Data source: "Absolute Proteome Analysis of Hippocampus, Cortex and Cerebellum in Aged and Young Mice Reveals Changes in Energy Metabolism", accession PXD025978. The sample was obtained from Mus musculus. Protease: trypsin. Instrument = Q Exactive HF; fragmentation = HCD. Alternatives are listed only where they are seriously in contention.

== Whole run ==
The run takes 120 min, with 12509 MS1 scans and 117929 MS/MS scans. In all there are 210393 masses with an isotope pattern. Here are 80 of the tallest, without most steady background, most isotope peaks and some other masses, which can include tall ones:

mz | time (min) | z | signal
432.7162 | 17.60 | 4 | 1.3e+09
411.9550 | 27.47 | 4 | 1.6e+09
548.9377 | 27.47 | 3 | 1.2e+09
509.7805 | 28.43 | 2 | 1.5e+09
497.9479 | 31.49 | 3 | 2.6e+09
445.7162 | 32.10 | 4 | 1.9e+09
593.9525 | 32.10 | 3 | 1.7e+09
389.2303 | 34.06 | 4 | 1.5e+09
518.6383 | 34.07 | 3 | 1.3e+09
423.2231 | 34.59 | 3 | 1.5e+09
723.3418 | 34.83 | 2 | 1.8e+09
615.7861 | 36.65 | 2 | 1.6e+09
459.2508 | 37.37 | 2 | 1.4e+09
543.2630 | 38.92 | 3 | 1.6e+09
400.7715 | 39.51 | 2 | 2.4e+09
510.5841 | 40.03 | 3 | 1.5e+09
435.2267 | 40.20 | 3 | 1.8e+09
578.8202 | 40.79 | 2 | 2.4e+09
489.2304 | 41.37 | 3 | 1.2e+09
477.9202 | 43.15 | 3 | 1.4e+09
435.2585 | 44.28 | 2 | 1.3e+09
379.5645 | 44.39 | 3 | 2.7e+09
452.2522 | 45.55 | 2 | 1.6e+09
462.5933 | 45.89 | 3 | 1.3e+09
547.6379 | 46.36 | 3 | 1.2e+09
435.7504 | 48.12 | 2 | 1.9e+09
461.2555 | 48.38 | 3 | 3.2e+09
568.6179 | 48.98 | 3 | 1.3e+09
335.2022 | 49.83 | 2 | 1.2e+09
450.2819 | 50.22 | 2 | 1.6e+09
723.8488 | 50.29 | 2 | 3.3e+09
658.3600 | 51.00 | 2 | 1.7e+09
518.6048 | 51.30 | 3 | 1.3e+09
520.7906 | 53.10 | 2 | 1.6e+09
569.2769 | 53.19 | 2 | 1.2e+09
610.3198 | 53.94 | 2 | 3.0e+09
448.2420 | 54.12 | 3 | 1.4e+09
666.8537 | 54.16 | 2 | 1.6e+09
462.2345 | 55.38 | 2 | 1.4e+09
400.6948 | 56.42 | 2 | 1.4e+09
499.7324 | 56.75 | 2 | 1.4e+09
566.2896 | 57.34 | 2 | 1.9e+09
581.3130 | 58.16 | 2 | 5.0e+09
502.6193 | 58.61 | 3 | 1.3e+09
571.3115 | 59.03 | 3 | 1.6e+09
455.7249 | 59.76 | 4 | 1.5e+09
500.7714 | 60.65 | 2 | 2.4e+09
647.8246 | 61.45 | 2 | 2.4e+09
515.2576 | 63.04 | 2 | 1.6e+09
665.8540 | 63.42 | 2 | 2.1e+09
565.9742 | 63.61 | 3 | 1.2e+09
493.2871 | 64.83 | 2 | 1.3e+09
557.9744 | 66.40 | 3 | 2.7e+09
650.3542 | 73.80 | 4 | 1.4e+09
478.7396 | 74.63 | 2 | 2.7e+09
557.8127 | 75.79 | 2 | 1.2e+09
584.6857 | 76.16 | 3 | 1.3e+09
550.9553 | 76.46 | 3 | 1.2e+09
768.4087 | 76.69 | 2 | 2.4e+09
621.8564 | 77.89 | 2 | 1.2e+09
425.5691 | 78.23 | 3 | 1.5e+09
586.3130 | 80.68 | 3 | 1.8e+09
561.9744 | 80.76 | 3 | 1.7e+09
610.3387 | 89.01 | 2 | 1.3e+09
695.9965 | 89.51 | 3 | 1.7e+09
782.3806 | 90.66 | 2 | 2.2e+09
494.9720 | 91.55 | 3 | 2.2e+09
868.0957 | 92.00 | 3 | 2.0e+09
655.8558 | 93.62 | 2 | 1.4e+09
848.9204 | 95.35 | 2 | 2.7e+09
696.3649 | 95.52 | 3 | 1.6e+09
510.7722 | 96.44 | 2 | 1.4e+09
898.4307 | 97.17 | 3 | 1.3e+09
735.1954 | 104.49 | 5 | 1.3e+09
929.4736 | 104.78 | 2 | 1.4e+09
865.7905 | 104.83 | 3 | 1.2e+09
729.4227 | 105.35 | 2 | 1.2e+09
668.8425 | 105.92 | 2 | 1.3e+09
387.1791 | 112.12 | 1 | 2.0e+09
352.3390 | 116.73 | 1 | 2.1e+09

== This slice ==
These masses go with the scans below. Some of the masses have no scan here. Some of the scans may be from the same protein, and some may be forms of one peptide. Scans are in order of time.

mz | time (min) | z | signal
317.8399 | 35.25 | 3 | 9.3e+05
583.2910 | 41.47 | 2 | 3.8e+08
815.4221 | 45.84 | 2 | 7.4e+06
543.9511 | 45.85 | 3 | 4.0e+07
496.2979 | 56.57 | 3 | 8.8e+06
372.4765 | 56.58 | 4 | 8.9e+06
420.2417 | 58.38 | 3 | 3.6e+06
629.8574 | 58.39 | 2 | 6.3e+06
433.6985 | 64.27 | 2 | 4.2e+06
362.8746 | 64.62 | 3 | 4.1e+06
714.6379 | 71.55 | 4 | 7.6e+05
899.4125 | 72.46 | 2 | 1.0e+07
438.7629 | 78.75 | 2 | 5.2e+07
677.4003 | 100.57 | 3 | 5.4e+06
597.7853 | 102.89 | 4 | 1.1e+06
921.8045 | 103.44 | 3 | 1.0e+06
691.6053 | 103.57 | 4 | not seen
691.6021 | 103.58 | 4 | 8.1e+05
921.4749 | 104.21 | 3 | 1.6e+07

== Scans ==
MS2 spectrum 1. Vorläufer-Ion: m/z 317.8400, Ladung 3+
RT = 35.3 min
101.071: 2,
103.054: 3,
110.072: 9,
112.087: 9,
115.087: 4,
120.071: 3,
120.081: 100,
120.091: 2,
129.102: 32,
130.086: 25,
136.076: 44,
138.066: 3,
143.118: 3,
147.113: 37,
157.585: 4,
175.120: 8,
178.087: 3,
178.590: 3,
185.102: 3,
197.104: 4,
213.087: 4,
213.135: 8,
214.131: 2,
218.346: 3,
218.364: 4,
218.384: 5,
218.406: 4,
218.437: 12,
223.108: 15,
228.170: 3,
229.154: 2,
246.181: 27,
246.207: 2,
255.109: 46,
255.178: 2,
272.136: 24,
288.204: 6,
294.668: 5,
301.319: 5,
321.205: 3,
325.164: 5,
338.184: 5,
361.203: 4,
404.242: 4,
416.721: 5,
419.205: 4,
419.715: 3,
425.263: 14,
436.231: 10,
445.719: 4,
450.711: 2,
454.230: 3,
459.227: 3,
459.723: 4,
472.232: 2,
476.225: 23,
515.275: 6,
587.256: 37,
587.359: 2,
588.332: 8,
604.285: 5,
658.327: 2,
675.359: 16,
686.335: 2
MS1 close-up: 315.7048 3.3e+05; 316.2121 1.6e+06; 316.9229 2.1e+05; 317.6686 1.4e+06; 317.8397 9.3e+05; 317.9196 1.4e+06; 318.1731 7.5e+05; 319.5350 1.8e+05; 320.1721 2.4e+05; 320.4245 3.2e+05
Peptide matches:
1. IYSYHLR: 99%
Source protein: E3 ubiquitin-protein ligase TRIM32 (Trim32, Q8CH72)
What each peak is: 136.08 Imm-Y | 675.36 y5 | 425.26 y3 | 110.07 Imm-H | 112.09 Imm-R-17 | 213.14 y3^2 | 588.33 y4 | 175.12 y1 | 288.20 y2 | 294.67 y4^2 | 338.18 y5^2 | 419.72 y6^2 | 658.33 y5-17

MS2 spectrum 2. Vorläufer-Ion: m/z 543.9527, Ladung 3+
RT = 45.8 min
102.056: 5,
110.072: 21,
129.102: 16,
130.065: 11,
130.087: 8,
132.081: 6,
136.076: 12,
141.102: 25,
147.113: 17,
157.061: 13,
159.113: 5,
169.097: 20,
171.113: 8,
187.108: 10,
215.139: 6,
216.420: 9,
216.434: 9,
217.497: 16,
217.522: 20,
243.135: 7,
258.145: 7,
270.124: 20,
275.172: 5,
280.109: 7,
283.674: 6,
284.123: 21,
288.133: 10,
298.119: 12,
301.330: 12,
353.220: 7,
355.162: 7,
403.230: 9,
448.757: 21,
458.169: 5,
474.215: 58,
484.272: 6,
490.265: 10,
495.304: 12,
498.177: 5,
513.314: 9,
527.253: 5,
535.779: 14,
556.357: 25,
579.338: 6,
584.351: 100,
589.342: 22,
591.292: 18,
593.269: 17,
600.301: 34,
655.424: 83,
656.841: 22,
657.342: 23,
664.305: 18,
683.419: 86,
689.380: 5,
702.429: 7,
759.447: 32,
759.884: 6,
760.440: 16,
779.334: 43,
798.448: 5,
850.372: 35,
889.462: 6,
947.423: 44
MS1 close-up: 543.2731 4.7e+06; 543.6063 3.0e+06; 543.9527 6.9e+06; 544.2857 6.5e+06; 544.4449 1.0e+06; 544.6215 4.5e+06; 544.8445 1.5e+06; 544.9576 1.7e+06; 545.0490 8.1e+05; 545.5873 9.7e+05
Peptide matches:
1. RVGLSAVPADACSGAQK: 99%
Source protein: N-acylneuraminate cytidylyltransferase (Cmas, Q99KK2)
What each peak is: 584.35 b6 | 683.42 b7 | 655.42 a7 | 474.22 y10^2 | 947.42 y10 | 779.33 y8 | 850.37 y9 | 141.10 int PA-28 | 556.36 a6 | 284.12 int PAD | 169.10 int PA | 664.31 y7 | 593.27 y6 | 147.11 y1 | 129.10 y1-18 | 495.30 b5-18 | 288.13 y6-18^2 | 490.27 y5 | 513.31 b5 | 403.23 y4 | 171.11 int GL | 130.09 y1-17 | 355.16 int PADA | 258.15 y2-17 | 283.67 b6-18^2 | 275.17 y2 | 458.17 int PADAC

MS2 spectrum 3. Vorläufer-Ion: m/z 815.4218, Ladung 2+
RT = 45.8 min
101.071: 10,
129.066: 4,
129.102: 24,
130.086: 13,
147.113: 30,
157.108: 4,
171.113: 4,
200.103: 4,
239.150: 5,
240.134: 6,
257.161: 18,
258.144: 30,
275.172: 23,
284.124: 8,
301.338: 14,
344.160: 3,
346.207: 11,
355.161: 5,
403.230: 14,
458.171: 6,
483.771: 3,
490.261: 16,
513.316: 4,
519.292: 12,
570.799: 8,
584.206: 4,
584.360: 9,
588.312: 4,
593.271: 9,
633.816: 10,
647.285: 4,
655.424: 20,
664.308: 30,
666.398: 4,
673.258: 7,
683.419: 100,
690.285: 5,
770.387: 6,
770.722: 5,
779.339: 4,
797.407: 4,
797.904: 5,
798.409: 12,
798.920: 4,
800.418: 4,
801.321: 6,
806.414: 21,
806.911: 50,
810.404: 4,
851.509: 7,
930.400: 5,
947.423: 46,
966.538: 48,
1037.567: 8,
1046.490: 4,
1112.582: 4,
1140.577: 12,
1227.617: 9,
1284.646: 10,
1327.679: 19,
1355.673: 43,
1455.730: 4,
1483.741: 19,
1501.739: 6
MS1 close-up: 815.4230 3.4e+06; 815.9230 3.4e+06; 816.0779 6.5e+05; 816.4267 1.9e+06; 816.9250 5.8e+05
The same neutral mass as scan 2, in a different charge state and at about the same time. Recurring here: that scan's y1, y2, y4, y5, y6, y7, y8 and y10.
Peptide matches:
1. RVGLSAVPADACSGAQK: 99%
Source protein: N-acylneuraminate cytidylyltransferase (Cmas, Q99KK2)
What each peak is: 683.42 b7 | 806.91 prec-17^2 | 966.54 b10 | 947.42 y10 | 1355.67 b15 | 147.11 y1 | 664.31 y7 | 258.14 y2-17 | 129.10 y1-18 | 275.17 y2 | 806.41 prec-18^2 | 655.42 a7 | 1483.74 b16 | 1327.68 a15 | 257.16 y2-18 | 490.26 y5 | 403.23 y4 | 130.09 y1-17 | 519.29 b11^2 | 1140.58 b12 | 346.21 y3 | 1284.65 b14 | 101.07 Imm-Q | 633.82 b14-18^2 | 1227.62 b13 | 593.27 y6 | 584.36 b6 | 1037.57 b11 | 570.80 b12^2 | 284.12 int PAD | 851.51 b9 | 458.17 int PADAC | 930.40 y10-17 | 355.16 int PADA | 239.15 b2-17 | 171.11 int GL | 200.10 int AQ | 666.40 b7-17 | 647.29 y7-17 | 1112.58 a12 | 1046.49 y11 | 1455.73 y16-18 | 129.07 int GA | 513.32 b5 | 779.34 y8 | 483.77 b10^2

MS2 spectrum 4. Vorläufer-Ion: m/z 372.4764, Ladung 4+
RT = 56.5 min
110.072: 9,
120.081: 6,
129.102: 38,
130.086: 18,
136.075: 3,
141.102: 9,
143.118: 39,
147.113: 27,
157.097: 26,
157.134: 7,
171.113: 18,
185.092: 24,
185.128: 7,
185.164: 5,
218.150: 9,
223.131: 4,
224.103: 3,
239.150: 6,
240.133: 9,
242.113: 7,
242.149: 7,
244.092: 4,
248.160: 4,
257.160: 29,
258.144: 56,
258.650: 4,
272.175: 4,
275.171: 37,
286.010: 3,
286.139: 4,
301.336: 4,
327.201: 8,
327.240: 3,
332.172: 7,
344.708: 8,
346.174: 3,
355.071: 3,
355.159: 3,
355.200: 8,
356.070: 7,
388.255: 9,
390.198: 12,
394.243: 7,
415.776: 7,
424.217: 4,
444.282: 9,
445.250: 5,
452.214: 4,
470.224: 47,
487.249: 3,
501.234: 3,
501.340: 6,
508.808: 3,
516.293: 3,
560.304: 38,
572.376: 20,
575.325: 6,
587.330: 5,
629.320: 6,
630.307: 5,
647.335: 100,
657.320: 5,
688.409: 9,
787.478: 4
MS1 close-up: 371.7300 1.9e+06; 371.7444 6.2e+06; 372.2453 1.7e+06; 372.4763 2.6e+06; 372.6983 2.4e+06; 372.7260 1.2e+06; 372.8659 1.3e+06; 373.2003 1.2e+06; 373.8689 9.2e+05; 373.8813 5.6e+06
Peptide matches:
1. PPHLAALVLARGGSK: 90%
Source protein: N-acylneuraminate cytidylyltransferase (Cmas, Q99KK2)
What each peak is: 129.10 y1-18 | 147.11 y1 | 130.09 y1-17 | 110.07 Imm-H | 688.41 y7 | 344.71 y7^2 | 394.24 y8^2 | 332.17 b3 | 575.33 y6 | 587.33 b6 | 787.48 y8 | 258.65 b5^2 | 223.13 b4^2 | 516.29 b5

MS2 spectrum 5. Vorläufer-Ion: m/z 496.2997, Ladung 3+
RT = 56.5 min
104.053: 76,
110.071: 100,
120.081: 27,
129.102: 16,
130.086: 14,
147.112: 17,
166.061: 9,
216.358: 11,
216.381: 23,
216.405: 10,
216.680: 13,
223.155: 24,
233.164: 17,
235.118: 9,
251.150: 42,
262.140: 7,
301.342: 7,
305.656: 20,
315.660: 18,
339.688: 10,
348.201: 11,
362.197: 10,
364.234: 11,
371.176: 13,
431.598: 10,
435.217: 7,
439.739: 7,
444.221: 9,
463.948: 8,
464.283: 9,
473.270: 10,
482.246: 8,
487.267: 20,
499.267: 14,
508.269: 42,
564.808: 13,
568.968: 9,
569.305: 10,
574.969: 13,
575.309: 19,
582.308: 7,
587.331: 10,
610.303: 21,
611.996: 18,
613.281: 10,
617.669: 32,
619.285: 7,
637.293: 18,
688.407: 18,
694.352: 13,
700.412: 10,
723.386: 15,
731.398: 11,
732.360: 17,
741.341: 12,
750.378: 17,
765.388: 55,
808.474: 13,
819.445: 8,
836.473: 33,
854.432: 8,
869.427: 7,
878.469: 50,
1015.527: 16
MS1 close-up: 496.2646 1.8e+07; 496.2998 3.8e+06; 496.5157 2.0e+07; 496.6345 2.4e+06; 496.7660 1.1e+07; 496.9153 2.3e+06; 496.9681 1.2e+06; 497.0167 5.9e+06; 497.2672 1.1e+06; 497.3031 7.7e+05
The same neutral mass as scan 4, at another charge and at about the same time. The peaks in common include scan 4's b6, y1 and y7.
Peptide matches:
1. PPHLAALVLARGGSK: 65%
Source protein: N-acylneuraminate cytidylyltransferase (Cmas, Q99KK2), if the peptide is right
What each peak is: 110.07 Imm-H | 487.27 y5-17 | 688.41 y7 | 147.11 y1 | 129.10 y1-18 | 130.09 y1-17 | 431.60 y13^3 | 700.41 b7 | 587.33 b6 | 464.28 y14^3+i | 463.95 y14^3

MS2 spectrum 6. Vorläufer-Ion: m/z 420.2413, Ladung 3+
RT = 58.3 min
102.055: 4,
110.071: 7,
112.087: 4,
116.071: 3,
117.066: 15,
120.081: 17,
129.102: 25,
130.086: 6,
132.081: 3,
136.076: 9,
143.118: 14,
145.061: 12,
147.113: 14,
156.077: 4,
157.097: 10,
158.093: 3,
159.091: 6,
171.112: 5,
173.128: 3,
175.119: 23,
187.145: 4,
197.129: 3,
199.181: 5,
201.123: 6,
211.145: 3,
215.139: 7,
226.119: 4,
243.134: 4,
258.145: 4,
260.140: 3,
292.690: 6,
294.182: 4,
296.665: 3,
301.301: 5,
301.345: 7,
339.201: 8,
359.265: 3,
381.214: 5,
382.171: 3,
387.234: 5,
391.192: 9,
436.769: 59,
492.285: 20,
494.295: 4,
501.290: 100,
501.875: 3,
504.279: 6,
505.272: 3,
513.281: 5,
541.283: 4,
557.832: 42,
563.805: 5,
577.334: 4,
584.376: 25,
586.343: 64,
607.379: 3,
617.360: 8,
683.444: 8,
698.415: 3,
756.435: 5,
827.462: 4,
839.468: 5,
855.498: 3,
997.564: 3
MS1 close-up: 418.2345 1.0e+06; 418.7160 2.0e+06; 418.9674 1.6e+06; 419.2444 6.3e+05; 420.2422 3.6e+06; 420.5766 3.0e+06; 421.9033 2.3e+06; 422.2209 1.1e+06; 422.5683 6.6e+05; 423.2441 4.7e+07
Peptide matches:
1. SGIEVRLISER: 99%
Source protein: N-acylneuraminate cytidylyltransferase (Cmas, Q99KK2)
What each peak is: 501.29 y8^2 | 586.34 y10^2 | 436.77 y7^2 | 557.83 y9^2 | 175.12 y1 | 492.29 y8-18^2 | 117.07 a2 | 143.12 int GI-28 | 145.06 b2 | 391.19 y3 | 617.36 y5 | 215.14 int IE-28 | 201.12 int IS | 504.28 y4 | 171.11 int GI | 387.23 y6^2 | 756.44 y6-17 | 577.33 y10-18^2 | 258.15 b3 | 102.06 Imm-E | 243.13 int IE | 112.09 Imm-R-17 | 158.09 y1-17 | 855.50 y7-17 | 173.13 int IS-28

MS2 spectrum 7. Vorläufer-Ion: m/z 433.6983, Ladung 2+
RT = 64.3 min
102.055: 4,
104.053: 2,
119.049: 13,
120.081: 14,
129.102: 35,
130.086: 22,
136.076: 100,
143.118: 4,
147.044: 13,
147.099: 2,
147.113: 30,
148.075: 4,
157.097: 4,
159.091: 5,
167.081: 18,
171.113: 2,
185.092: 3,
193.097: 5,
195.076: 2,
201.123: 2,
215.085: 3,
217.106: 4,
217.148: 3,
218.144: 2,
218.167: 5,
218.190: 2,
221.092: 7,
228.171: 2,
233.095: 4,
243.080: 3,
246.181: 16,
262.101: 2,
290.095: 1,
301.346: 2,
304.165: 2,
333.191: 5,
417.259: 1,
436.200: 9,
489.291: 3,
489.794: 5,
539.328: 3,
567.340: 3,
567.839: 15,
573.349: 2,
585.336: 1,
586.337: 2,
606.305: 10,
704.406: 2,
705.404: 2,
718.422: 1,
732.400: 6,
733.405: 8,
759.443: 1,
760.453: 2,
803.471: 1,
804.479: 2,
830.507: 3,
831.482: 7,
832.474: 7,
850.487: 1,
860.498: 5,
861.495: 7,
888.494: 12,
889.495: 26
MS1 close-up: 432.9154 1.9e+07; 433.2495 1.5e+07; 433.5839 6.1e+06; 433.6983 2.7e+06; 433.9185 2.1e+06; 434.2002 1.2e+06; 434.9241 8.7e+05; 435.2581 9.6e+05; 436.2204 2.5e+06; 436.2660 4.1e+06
Peptide matches:
1. EMGLCWK: 95%
Source protein: N-acylneuraminate cytidylyltransferase (Cmas, Q99KK2)
What each peak is: 129.10 y1-18 | 147.11 y1 | 130.09 y1-17 | 606.31 y5 | 436.20 y3 | 333.19 y2 | 159.09 Imm-W | 102.06 a1 | 233.10 a2 | 243.08 b2-18 | 104.05 Imm-M

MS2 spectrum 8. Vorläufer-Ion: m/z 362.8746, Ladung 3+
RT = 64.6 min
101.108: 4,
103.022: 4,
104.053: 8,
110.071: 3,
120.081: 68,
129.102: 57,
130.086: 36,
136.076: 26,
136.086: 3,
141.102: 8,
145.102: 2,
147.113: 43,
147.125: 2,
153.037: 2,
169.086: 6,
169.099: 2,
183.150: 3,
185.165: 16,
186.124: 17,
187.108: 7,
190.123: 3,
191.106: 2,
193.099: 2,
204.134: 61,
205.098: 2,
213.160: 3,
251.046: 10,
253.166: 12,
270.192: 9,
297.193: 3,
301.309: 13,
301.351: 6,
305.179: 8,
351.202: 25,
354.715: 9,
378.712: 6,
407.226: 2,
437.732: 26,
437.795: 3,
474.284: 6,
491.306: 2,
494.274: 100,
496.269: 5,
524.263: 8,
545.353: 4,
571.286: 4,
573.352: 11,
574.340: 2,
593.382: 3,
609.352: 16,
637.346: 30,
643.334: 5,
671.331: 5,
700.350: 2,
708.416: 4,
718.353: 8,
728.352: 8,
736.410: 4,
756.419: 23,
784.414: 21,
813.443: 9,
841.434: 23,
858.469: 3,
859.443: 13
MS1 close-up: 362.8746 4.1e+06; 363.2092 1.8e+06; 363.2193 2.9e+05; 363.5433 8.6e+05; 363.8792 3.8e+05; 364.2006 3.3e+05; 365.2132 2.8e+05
Peptide matches:
1. VLRFGYFGK: 99%
Source protein: N-acylneuraminate cytidylyltransferase (Cmas, Q99KK2)
What each peak is: 494.27 y8^2 | 120.08 Imm-F | 204.13 y2 | 129.10 y1-18 | 147.11 y1 | 130.09 y1-17 | 136.08 Imm-Y | 437.73 y7^2 | 351.20 y3 | 186.12 y2-18 | 185.17 a2 | 573.35 b5 | 270.19 int LR | 718.35 y6 | 524.26 int RFGY | 187.11 y2-17 | 474.28 int LRFG | 736.41 b6 | 101.11 Imm-K | 708.42 a6 | 571.29 y5 | 545.35 a5 | 213.16 b2 | 205.10 int FG

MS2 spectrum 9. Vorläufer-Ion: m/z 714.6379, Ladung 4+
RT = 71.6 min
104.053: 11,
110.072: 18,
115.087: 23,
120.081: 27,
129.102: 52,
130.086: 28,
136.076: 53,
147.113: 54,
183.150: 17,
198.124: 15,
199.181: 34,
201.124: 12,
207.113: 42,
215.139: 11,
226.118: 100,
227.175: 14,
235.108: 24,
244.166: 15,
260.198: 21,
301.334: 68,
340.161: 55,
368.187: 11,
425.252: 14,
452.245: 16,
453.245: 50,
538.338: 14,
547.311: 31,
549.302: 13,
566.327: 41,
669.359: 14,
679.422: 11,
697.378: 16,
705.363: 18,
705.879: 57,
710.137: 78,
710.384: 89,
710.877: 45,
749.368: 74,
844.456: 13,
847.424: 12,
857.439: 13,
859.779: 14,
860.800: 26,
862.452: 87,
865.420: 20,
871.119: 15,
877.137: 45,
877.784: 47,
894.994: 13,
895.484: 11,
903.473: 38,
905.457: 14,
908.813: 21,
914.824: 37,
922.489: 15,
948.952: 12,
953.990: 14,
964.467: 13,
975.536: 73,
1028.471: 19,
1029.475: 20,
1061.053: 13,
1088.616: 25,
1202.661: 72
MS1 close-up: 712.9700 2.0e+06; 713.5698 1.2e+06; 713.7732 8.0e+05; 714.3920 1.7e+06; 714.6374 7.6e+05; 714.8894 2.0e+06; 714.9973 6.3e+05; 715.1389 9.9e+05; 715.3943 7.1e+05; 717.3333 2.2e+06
Peptide matches: no reliable match

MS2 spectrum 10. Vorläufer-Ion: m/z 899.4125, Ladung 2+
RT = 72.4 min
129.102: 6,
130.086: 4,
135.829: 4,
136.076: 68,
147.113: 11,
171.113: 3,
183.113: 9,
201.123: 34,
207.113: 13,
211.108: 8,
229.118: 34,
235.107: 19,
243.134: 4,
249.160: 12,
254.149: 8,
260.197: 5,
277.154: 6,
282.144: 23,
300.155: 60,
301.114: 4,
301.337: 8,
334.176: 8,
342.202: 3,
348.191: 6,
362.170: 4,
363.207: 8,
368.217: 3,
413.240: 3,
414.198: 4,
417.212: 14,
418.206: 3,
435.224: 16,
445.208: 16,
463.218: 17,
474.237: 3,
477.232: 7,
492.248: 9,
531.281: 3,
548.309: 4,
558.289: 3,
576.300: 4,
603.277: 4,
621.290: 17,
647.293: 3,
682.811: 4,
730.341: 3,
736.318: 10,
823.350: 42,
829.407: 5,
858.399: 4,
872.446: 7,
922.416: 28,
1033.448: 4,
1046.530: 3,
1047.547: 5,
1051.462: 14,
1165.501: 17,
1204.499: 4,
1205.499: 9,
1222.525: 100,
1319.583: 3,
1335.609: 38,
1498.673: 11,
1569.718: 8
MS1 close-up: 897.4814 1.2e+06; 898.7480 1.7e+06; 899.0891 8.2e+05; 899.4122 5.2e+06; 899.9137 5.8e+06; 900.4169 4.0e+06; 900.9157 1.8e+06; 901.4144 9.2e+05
Peptide matches:
1. EVAYLGNEVSDEECLK: 99%
Source protein: N-acylneuraminate cytidylyltransferase (Cmas, Q99KK2)
What each peak is: 1222.53 y11 | 136.08 Imm-Y | 300.16 b3 | 823.35 y7 | 1335.61 y12 | 229.12 b2 | 201.12 a2 | 922.42 y8 | 282.14 b3-18 | 235.11 int AY | 463.22 b4 | 1165.50 y10 | 621.29 y5 | 445.21 b4-18 | 435.22 a4 | 1051.46 y9 | 207.11 int AY-28 | 249.16 int YL-28 | 147.11 y1 | 1498.67 y13 | 736.32 y6 | 492.25 y4 | 1205.50 y11-17 | 334.18 int VAY | 363.21 y3 | 1569.72 y14 | 211.11 b2-18 | 277.15 int YL | 348.19 int AYL | 129.10 y1-18 | 260.20 y2 | 130.09 y1-17 | 576.30 b5 | 1033.45 y9-18 | 414.20 int LGNE | 301.11 int GNE | 548.31 a5 | 858.40 b8-18 | 603.28 y5-18 | 474.24 y4-18 | 558.29 b5-18 | 171.11 int VA | 730.34 b7-17

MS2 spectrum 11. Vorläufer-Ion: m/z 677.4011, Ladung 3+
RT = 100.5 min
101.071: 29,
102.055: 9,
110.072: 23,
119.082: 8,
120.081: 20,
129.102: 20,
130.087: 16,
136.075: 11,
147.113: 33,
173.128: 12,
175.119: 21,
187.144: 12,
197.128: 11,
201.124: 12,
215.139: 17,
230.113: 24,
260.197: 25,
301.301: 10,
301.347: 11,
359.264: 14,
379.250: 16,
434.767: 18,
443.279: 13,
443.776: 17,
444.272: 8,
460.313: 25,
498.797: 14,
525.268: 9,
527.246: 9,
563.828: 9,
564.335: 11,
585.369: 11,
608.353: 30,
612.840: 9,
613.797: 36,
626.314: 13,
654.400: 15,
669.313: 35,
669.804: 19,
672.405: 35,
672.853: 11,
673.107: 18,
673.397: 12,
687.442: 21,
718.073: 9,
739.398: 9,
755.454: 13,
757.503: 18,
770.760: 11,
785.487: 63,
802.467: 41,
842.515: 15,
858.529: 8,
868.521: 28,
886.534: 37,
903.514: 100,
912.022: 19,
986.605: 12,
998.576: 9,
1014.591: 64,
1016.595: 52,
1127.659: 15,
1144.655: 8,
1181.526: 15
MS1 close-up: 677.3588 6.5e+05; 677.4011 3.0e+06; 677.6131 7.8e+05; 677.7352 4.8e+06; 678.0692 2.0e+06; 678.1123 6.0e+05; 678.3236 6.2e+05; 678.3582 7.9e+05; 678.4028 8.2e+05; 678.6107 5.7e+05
Peptide matches:
1. ITRITSLTQLTDNLTVLK: 99%
Source protein: E3 ubiquitin-protein ligase TRIM32 (Trim32, Q8CH72)
What each peak is: 903.51 y8 | 1014.59 b9 | 785.49 b7 | 1016.60 y9 | 802.47 y7 | 886.53 b8 | 672.41 b6 | 147.11 y1 | 101.07 Imm-Q | 868.52 b8-18 | 460.31 y4 | 260.20 y2 | 230.11 int TQ | 687.44 y6 | 129.10 y1-18 | 434.77 b8-18^2 | 215.14 b2 | 443.78 b8^2 | 130.09 y1-17 | 498.80 b9-18^2 | 359.26 y3 | 173.13 int SL-28 | 201.12 int SL | 187.14 a2 | 585.37 b5 | 564.34 b10^2 | 197.13 b2-18 | 563.83 y10-18^2 | 998.58 y9-18 | 1144.66 y10

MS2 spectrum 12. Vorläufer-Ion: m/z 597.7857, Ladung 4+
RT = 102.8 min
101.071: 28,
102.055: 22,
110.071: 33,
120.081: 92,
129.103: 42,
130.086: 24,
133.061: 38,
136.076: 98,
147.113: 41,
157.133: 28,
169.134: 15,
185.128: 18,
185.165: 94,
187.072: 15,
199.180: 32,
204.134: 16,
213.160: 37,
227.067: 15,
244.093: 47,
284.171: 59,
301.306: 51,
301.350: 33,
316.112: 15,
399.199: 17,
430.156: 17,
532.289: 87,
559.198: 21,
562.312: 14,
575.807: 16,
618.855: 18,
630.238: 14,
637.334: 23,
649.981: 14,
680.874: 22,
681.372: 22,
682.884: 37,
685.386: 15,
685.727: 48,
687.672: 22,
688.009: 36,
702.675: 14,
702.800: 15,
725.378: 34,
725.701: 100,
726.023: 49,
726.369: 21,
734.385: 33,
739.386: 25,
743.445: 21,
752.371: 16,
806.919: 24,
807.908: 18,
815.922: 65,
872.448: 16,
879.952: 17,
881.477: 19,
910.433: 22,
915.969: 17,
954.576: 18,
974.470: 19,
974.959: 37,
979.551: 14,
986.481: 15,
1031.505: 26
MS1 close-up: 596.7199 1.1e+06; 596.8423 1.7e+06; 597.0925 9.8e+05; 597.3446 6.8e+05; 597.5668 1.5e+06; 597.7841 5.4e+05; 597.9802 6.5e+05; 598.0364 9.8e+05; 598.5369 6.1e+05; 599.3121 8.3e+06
Peptide matches:
1. DQADEAQYCQLVRQLLDDHK: 99%
Source protein: Branched-chain alpha-ketoacid dehydrogenase kinase (Bckdk, O55028)
What each peak is: 136.08 Imm-Y | 815.92 y13^2 | 284.17 y2 | 244.09 b2 | 129.10 y1-18 | 147.11 y1 | 682.88 y11^2 | 725.38 y12-18^2 | 734.39 y12^2 | 110.07 Imm-H | 101.07 Imm-Q | 806.92 y13-18^2 | 130.09 y1-17 | 102.06 Imm-E | 559.20 b5 | 618.86 y10^2 | 399.20 y3 | 879.95 y14^2 | 430.16 b4 | 316.11 int ADE | 227.07 b2-17 | 630.24 b6 | 562.31 y9^2

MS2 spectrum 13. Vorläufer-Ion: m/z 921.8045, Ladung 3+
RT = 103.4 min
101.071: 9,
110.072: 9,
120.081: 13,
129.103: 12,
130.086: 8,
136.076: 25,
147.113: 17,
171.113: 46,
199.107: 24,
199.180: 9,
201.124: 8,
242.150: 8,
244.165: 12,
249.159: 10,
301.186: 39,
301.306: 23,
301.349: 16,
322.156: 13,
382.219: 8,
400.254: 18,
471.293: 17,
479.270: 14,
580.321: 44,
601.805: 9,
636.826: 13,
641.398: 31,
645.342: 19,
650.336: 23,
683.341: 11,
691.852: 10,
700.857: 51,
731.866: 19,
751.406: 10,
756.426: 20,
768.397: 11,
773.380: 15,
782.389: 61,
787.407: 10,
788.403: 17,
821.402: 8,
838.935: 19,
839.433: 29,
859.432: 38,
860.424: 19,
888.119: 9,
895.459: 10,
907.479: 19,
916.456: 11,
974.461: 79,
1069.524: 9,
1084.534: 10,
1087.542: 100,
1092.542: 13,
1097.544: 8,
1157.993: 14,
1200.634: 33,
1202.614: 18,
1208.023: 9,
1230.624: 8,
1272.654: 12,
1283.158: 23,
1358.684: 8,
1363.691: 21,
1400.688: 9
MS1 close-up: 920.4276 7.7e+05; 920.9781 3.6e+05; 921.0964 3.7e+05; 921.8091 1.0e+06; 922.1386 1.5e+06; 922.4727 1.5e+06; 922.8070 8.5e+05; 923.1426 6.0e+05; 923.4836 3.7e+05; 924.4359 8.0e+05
Peptide matches:
1. TPPQRPPPQGCLQYILDCN[+0.9840]GIAVGPK: 99%
Source protein: Isoform IIb of Synapsin-2 (Syn2, Q64332-2)
What each peak is: 1087.54 y11 | 974.46 y10 | 782.39 b14^2 | 700.86 b13^2 | 171.11 a2 | 580.32 b5 | 301.19 y3 | 859.43 y9 | 1200.63 y12 | 641.40 y7 | 839.43 b15^2+i | 136.08 Imm-Y | 199.11 b2 | 1283.16 y24^2 | 1363.69 y13 | 756.43 y8 | 838.94 b15^2 | 400.25 y4 | 471.29 y5 | 147.11 y1 | 773.38 b14-18^2 | 479.27 int PPQR | 636.83 b12^2 | 1092.54 y21^2 | 244.17 y2 | 1272.65 b12 | 129.10 y1-18 | 691.85 b13-18^2 | 1069.52 y11-18 | 888.12 y25^3 | 101.07 Imm-Q | 130.09 y1-17 | 382.22 int PQR | 242.15 int LQ

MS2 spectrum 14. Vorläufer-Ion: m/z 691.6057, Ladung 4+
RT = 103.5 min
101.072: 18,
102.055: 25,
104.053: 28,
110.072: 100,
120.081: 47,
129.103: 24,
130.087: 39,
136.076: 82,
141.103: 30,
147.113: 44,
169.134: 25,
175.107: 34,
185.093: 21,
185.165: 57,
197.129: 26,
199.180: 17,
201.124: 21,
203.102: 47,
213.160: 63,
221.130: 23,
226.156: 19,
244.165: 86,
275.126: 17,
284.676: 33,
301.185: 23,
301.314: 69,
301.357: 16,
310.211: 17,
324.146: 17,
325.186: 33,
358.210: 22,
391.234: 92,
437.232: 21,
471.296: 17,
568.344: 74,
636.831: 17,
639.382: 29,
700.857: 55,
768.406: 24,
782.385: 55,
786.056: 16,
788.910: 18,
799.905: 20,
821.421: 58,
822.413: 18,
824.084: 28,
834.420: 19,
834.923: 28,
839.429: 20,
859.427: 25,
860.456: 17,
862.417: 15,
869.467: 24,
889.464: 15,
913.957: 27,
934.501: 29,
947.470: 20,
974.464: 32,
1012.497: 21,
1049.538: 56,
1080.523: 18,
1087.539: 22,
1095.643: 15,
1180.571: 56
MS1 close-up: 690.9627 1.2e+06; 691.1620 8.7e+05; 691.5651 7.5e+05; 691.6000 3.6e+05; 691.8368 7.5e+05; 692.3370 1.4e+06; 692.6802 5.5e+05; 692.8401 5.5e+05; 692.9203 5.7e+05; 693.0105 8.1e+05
Same neutral mass as scan 13, in a different charge state and at about the same time. Recurring here: scan 13's b14^2, y1, y2, y3, y5, y9, y10 and y11.
Peptide matches:
1. TPPQRPPPQGCLQYILDCN[+0.9840]GIAVGPK: 80%
Source protein: Isoform IIb of Synapsin-2 (Syn2, Q64332-2), if the peptide is right
What each peak is: 244.17 y2 | 136.08 Imm-Y | 700.86 b13^2 | 782.39 b14^2 | 147.11 y1 | 130.09 y1-17 | 325.19 int AVGP | 974.46 y10 | 859.43 y9 | 129.10 y1-18 | 301.19 y3 | 1087.54 y11 | 226.16 y2-18 | 101.07 Imm-Q | 471.30 y5 | 636.83 b12^2

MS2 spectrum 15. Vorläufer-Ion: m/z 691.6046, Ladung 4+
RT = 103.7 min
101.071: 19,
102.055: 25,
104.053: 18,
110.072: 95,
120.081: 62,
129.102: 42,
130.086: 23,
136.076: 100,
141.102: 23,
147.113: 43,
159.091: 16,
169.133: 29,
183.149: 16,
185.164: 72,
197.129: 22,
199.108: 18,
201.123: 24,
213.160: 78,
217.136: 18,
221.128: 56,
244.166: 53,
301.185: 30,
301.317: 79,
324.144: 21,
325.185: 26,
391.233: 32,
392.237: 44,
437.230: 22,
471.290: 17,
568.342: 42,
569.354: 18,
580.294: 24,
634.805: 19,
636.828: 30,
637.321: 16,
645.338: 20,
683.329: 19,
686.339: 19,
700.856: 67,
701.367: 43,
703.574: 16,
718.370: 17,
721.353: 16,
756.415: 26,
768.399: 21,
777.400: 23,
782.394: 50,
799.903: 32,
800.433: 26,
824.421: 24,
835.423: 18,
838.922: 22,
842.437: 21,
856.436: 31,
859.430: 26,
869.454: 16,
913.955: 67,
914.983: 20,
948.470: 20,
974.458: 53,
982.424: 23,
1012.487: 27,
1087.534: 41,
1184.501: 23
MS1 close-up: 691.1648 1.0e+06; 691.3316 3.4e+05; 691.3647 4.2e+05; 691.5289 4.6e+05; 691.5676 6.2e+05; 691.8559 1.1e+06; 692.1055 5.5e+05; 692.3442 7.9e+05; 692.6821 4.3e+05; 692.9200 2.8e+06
Same neutral mass as scan 13, at another charge and at about the same time. The peaks in common include scan 13's y1, y2, y3, y5, y8, y9, y10 and y11.
Peptide matches:
1. TPPQRPPPQGCLQYILDCN[+0.9840]GIAVGPK: 90%
Source protein: Isoform IIb of Synapsin-2 (Syn2, Q64332-2)
What each peak is: 136.08 Imm-Y | 700.86 b13^2 | 244.17 y2 | 974.46 y10 | 782.39 b14^2 | 147.11 y1 | 129.10 y1-18 | 1087.53 y11 | 636.83 b12^2 | 301.19 y3 | 325.19 int AVGP | 756.42 y8 | 859.43 y9 | 580.29 b11^2 | 130.09 y1-17 | 838.92 b15^2 | 101.07 Imm-Q | 199.11 b2 | 471.29 y5

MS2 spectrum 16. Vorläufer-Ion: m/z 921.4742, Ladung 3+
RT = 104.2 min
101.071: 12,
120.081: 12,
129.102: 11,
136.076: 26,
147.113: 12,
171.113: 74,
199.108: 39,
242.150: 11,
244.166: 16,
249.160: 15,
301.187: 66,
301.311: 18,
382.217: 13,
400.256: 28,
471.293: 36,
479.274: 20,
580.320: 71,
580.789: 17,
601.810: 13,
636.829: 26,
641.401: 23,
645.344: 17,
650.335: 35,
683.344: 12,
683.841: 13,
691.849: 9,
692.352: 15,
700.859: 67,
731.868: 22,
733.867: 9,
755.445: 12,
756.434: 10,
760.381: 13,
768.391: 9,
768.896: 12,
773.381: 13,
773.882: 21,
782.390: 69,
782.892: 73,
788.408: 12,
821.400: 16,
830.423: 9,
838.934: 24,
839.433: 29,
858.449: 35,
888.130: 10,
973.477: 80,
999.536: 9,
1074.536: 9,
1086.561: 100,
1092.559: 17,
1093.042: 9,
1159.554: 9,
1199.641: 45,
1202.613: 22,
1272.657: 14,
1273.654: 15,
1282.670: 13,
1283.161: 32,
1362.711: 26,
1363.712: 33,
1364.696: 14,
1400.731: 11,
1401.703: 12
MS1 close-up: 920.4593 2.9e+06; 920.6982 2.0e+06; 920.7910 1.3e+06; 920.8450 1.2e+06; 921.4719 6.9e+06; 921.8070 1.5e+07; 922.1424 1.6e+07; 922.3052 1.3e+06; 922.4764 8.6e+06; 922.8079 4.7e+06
Relative to scan 15, the neutral mass is about 0.99 Da lighter. Recurring here: that scan's b12^2, b13^2, b14^2, b15^2, y1, y2, y3 and y5. Shifted by that mass: scan 15's y8 to 755.45, y9 to 858.45, y10 to 973.48, y11 to 1086.56.
Peptide matches:
1. TPPQRPPPQGCLQYILDCNGIAVGPK: 99%
Source protein: Isoform IIb of Synapsin-2 (Syn2, Q64332-2)
What each peak is: 1086.56 y11 | 973.48 y10 | 171.11 a2 | 782.89 b14^2+i | 580.32 b5 | 782.39 b14^2 | 700.86 b13^2 | 301.19 y3 | 1199.64 y12 | 199.11 b2 | 471.29 y5 | 858.45 y9 | 1363.71 y13+i | 1283.16 y24^2+i | 839.43 b15^2+i | 400.26 y4 | 636.83 b12^2 | 136.08 Imm-Y | 1362.71 y13 | 838.93 b15^2 | 641.40 y7 | 773.88 b14-17^2 | 479.27 int PPQR | 244.17 y2 | 1273.65 y24-18^2 | 692.35 b13-17^2 | 1272.66 b12 | 773.38 b14-18^2 | 382.22 int PQR | 1282.67 y24^2 | 755.45 y8 | 147.11 y1 | 101.07 Imm-Q | 242.15 int LQ | 129.10 y1-18 | 830.42 b15-17^2 | 999.54 b9 | 691.85 b13-18^2

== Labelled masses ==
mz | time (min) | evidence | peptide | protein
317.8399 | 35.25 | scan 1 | IYSYHLR | Trim32
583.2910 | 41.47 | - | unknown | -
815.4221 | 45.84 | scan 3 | RVGLSAVPADACSGAQK | Cmas
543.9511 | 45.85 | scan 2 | RVGLSAVPADACSGAQK | Cmas
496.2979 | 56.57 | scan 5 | PPHLAALVLARGGSK (uncertain) | Cmas, if the peptide is right
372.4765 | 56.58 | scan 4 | PPHLAALVLARGGSK | Cmas
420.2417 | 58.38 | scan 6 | SGIEVRLISER | Cmas
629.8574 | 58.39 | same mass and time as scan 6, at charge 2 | SGIEVRLISER | Cmas
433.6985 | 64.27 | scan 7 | EMGLCWK | Cmas
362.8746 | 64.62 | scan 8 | VLRFGYFGK | Cmas
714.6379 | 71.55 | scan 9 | unknown | -
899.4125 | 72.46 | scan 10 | EVAYLGNEVSDEECLK | Cmas
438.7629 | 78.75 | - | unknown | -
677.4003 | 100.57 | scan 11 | ITRITSLTQLTDNLTVLK | Trim32
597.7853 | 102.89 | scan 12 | DQADEAQYCQLVRQLLDDHK | Bckdk
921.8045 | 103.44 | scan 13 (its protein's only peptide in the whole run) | TPPQRPPPQGCLQYILDCN[+0.9840]GIAVGPK | Syn2 (rests on one peptide)
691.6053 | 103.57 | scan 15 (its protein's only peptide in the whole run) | TPPQRPPPQGCLQYILDCN[+0.9840]GIAVGPK | Syn2 (rests on one peptide)
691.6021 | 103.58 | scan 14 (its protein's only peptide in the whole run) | TPPQRPPPQGCLQYILDCN[+0.9840]GIAVGPK (uncertain) | Syn2, if the peptide is right (rests on one peptide)
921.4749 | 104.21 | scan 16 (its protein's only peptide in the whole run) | TPPQRPPPQGCLQYILDCNGIAVGPK | Syn2 (rests on one peptide)

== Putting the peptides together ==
- Scans 1 and 11: 2 peptides of E3 ubiquitin-protein ligase TRIM32 (Trim32, Q8CH72). These scans cover residues 68-85 and 644-650 of its 655 residues.
- Scans 2, 3, 4, 6, 7, 8 and 10: 6 peptides of N-acylneuraminate cytidylyltransferase (Cmas, Q99KK2). These scans cover residues 40-54, 259-267, 315-325 and 358-397 of its 432 residues. Scan 5 may belong here too.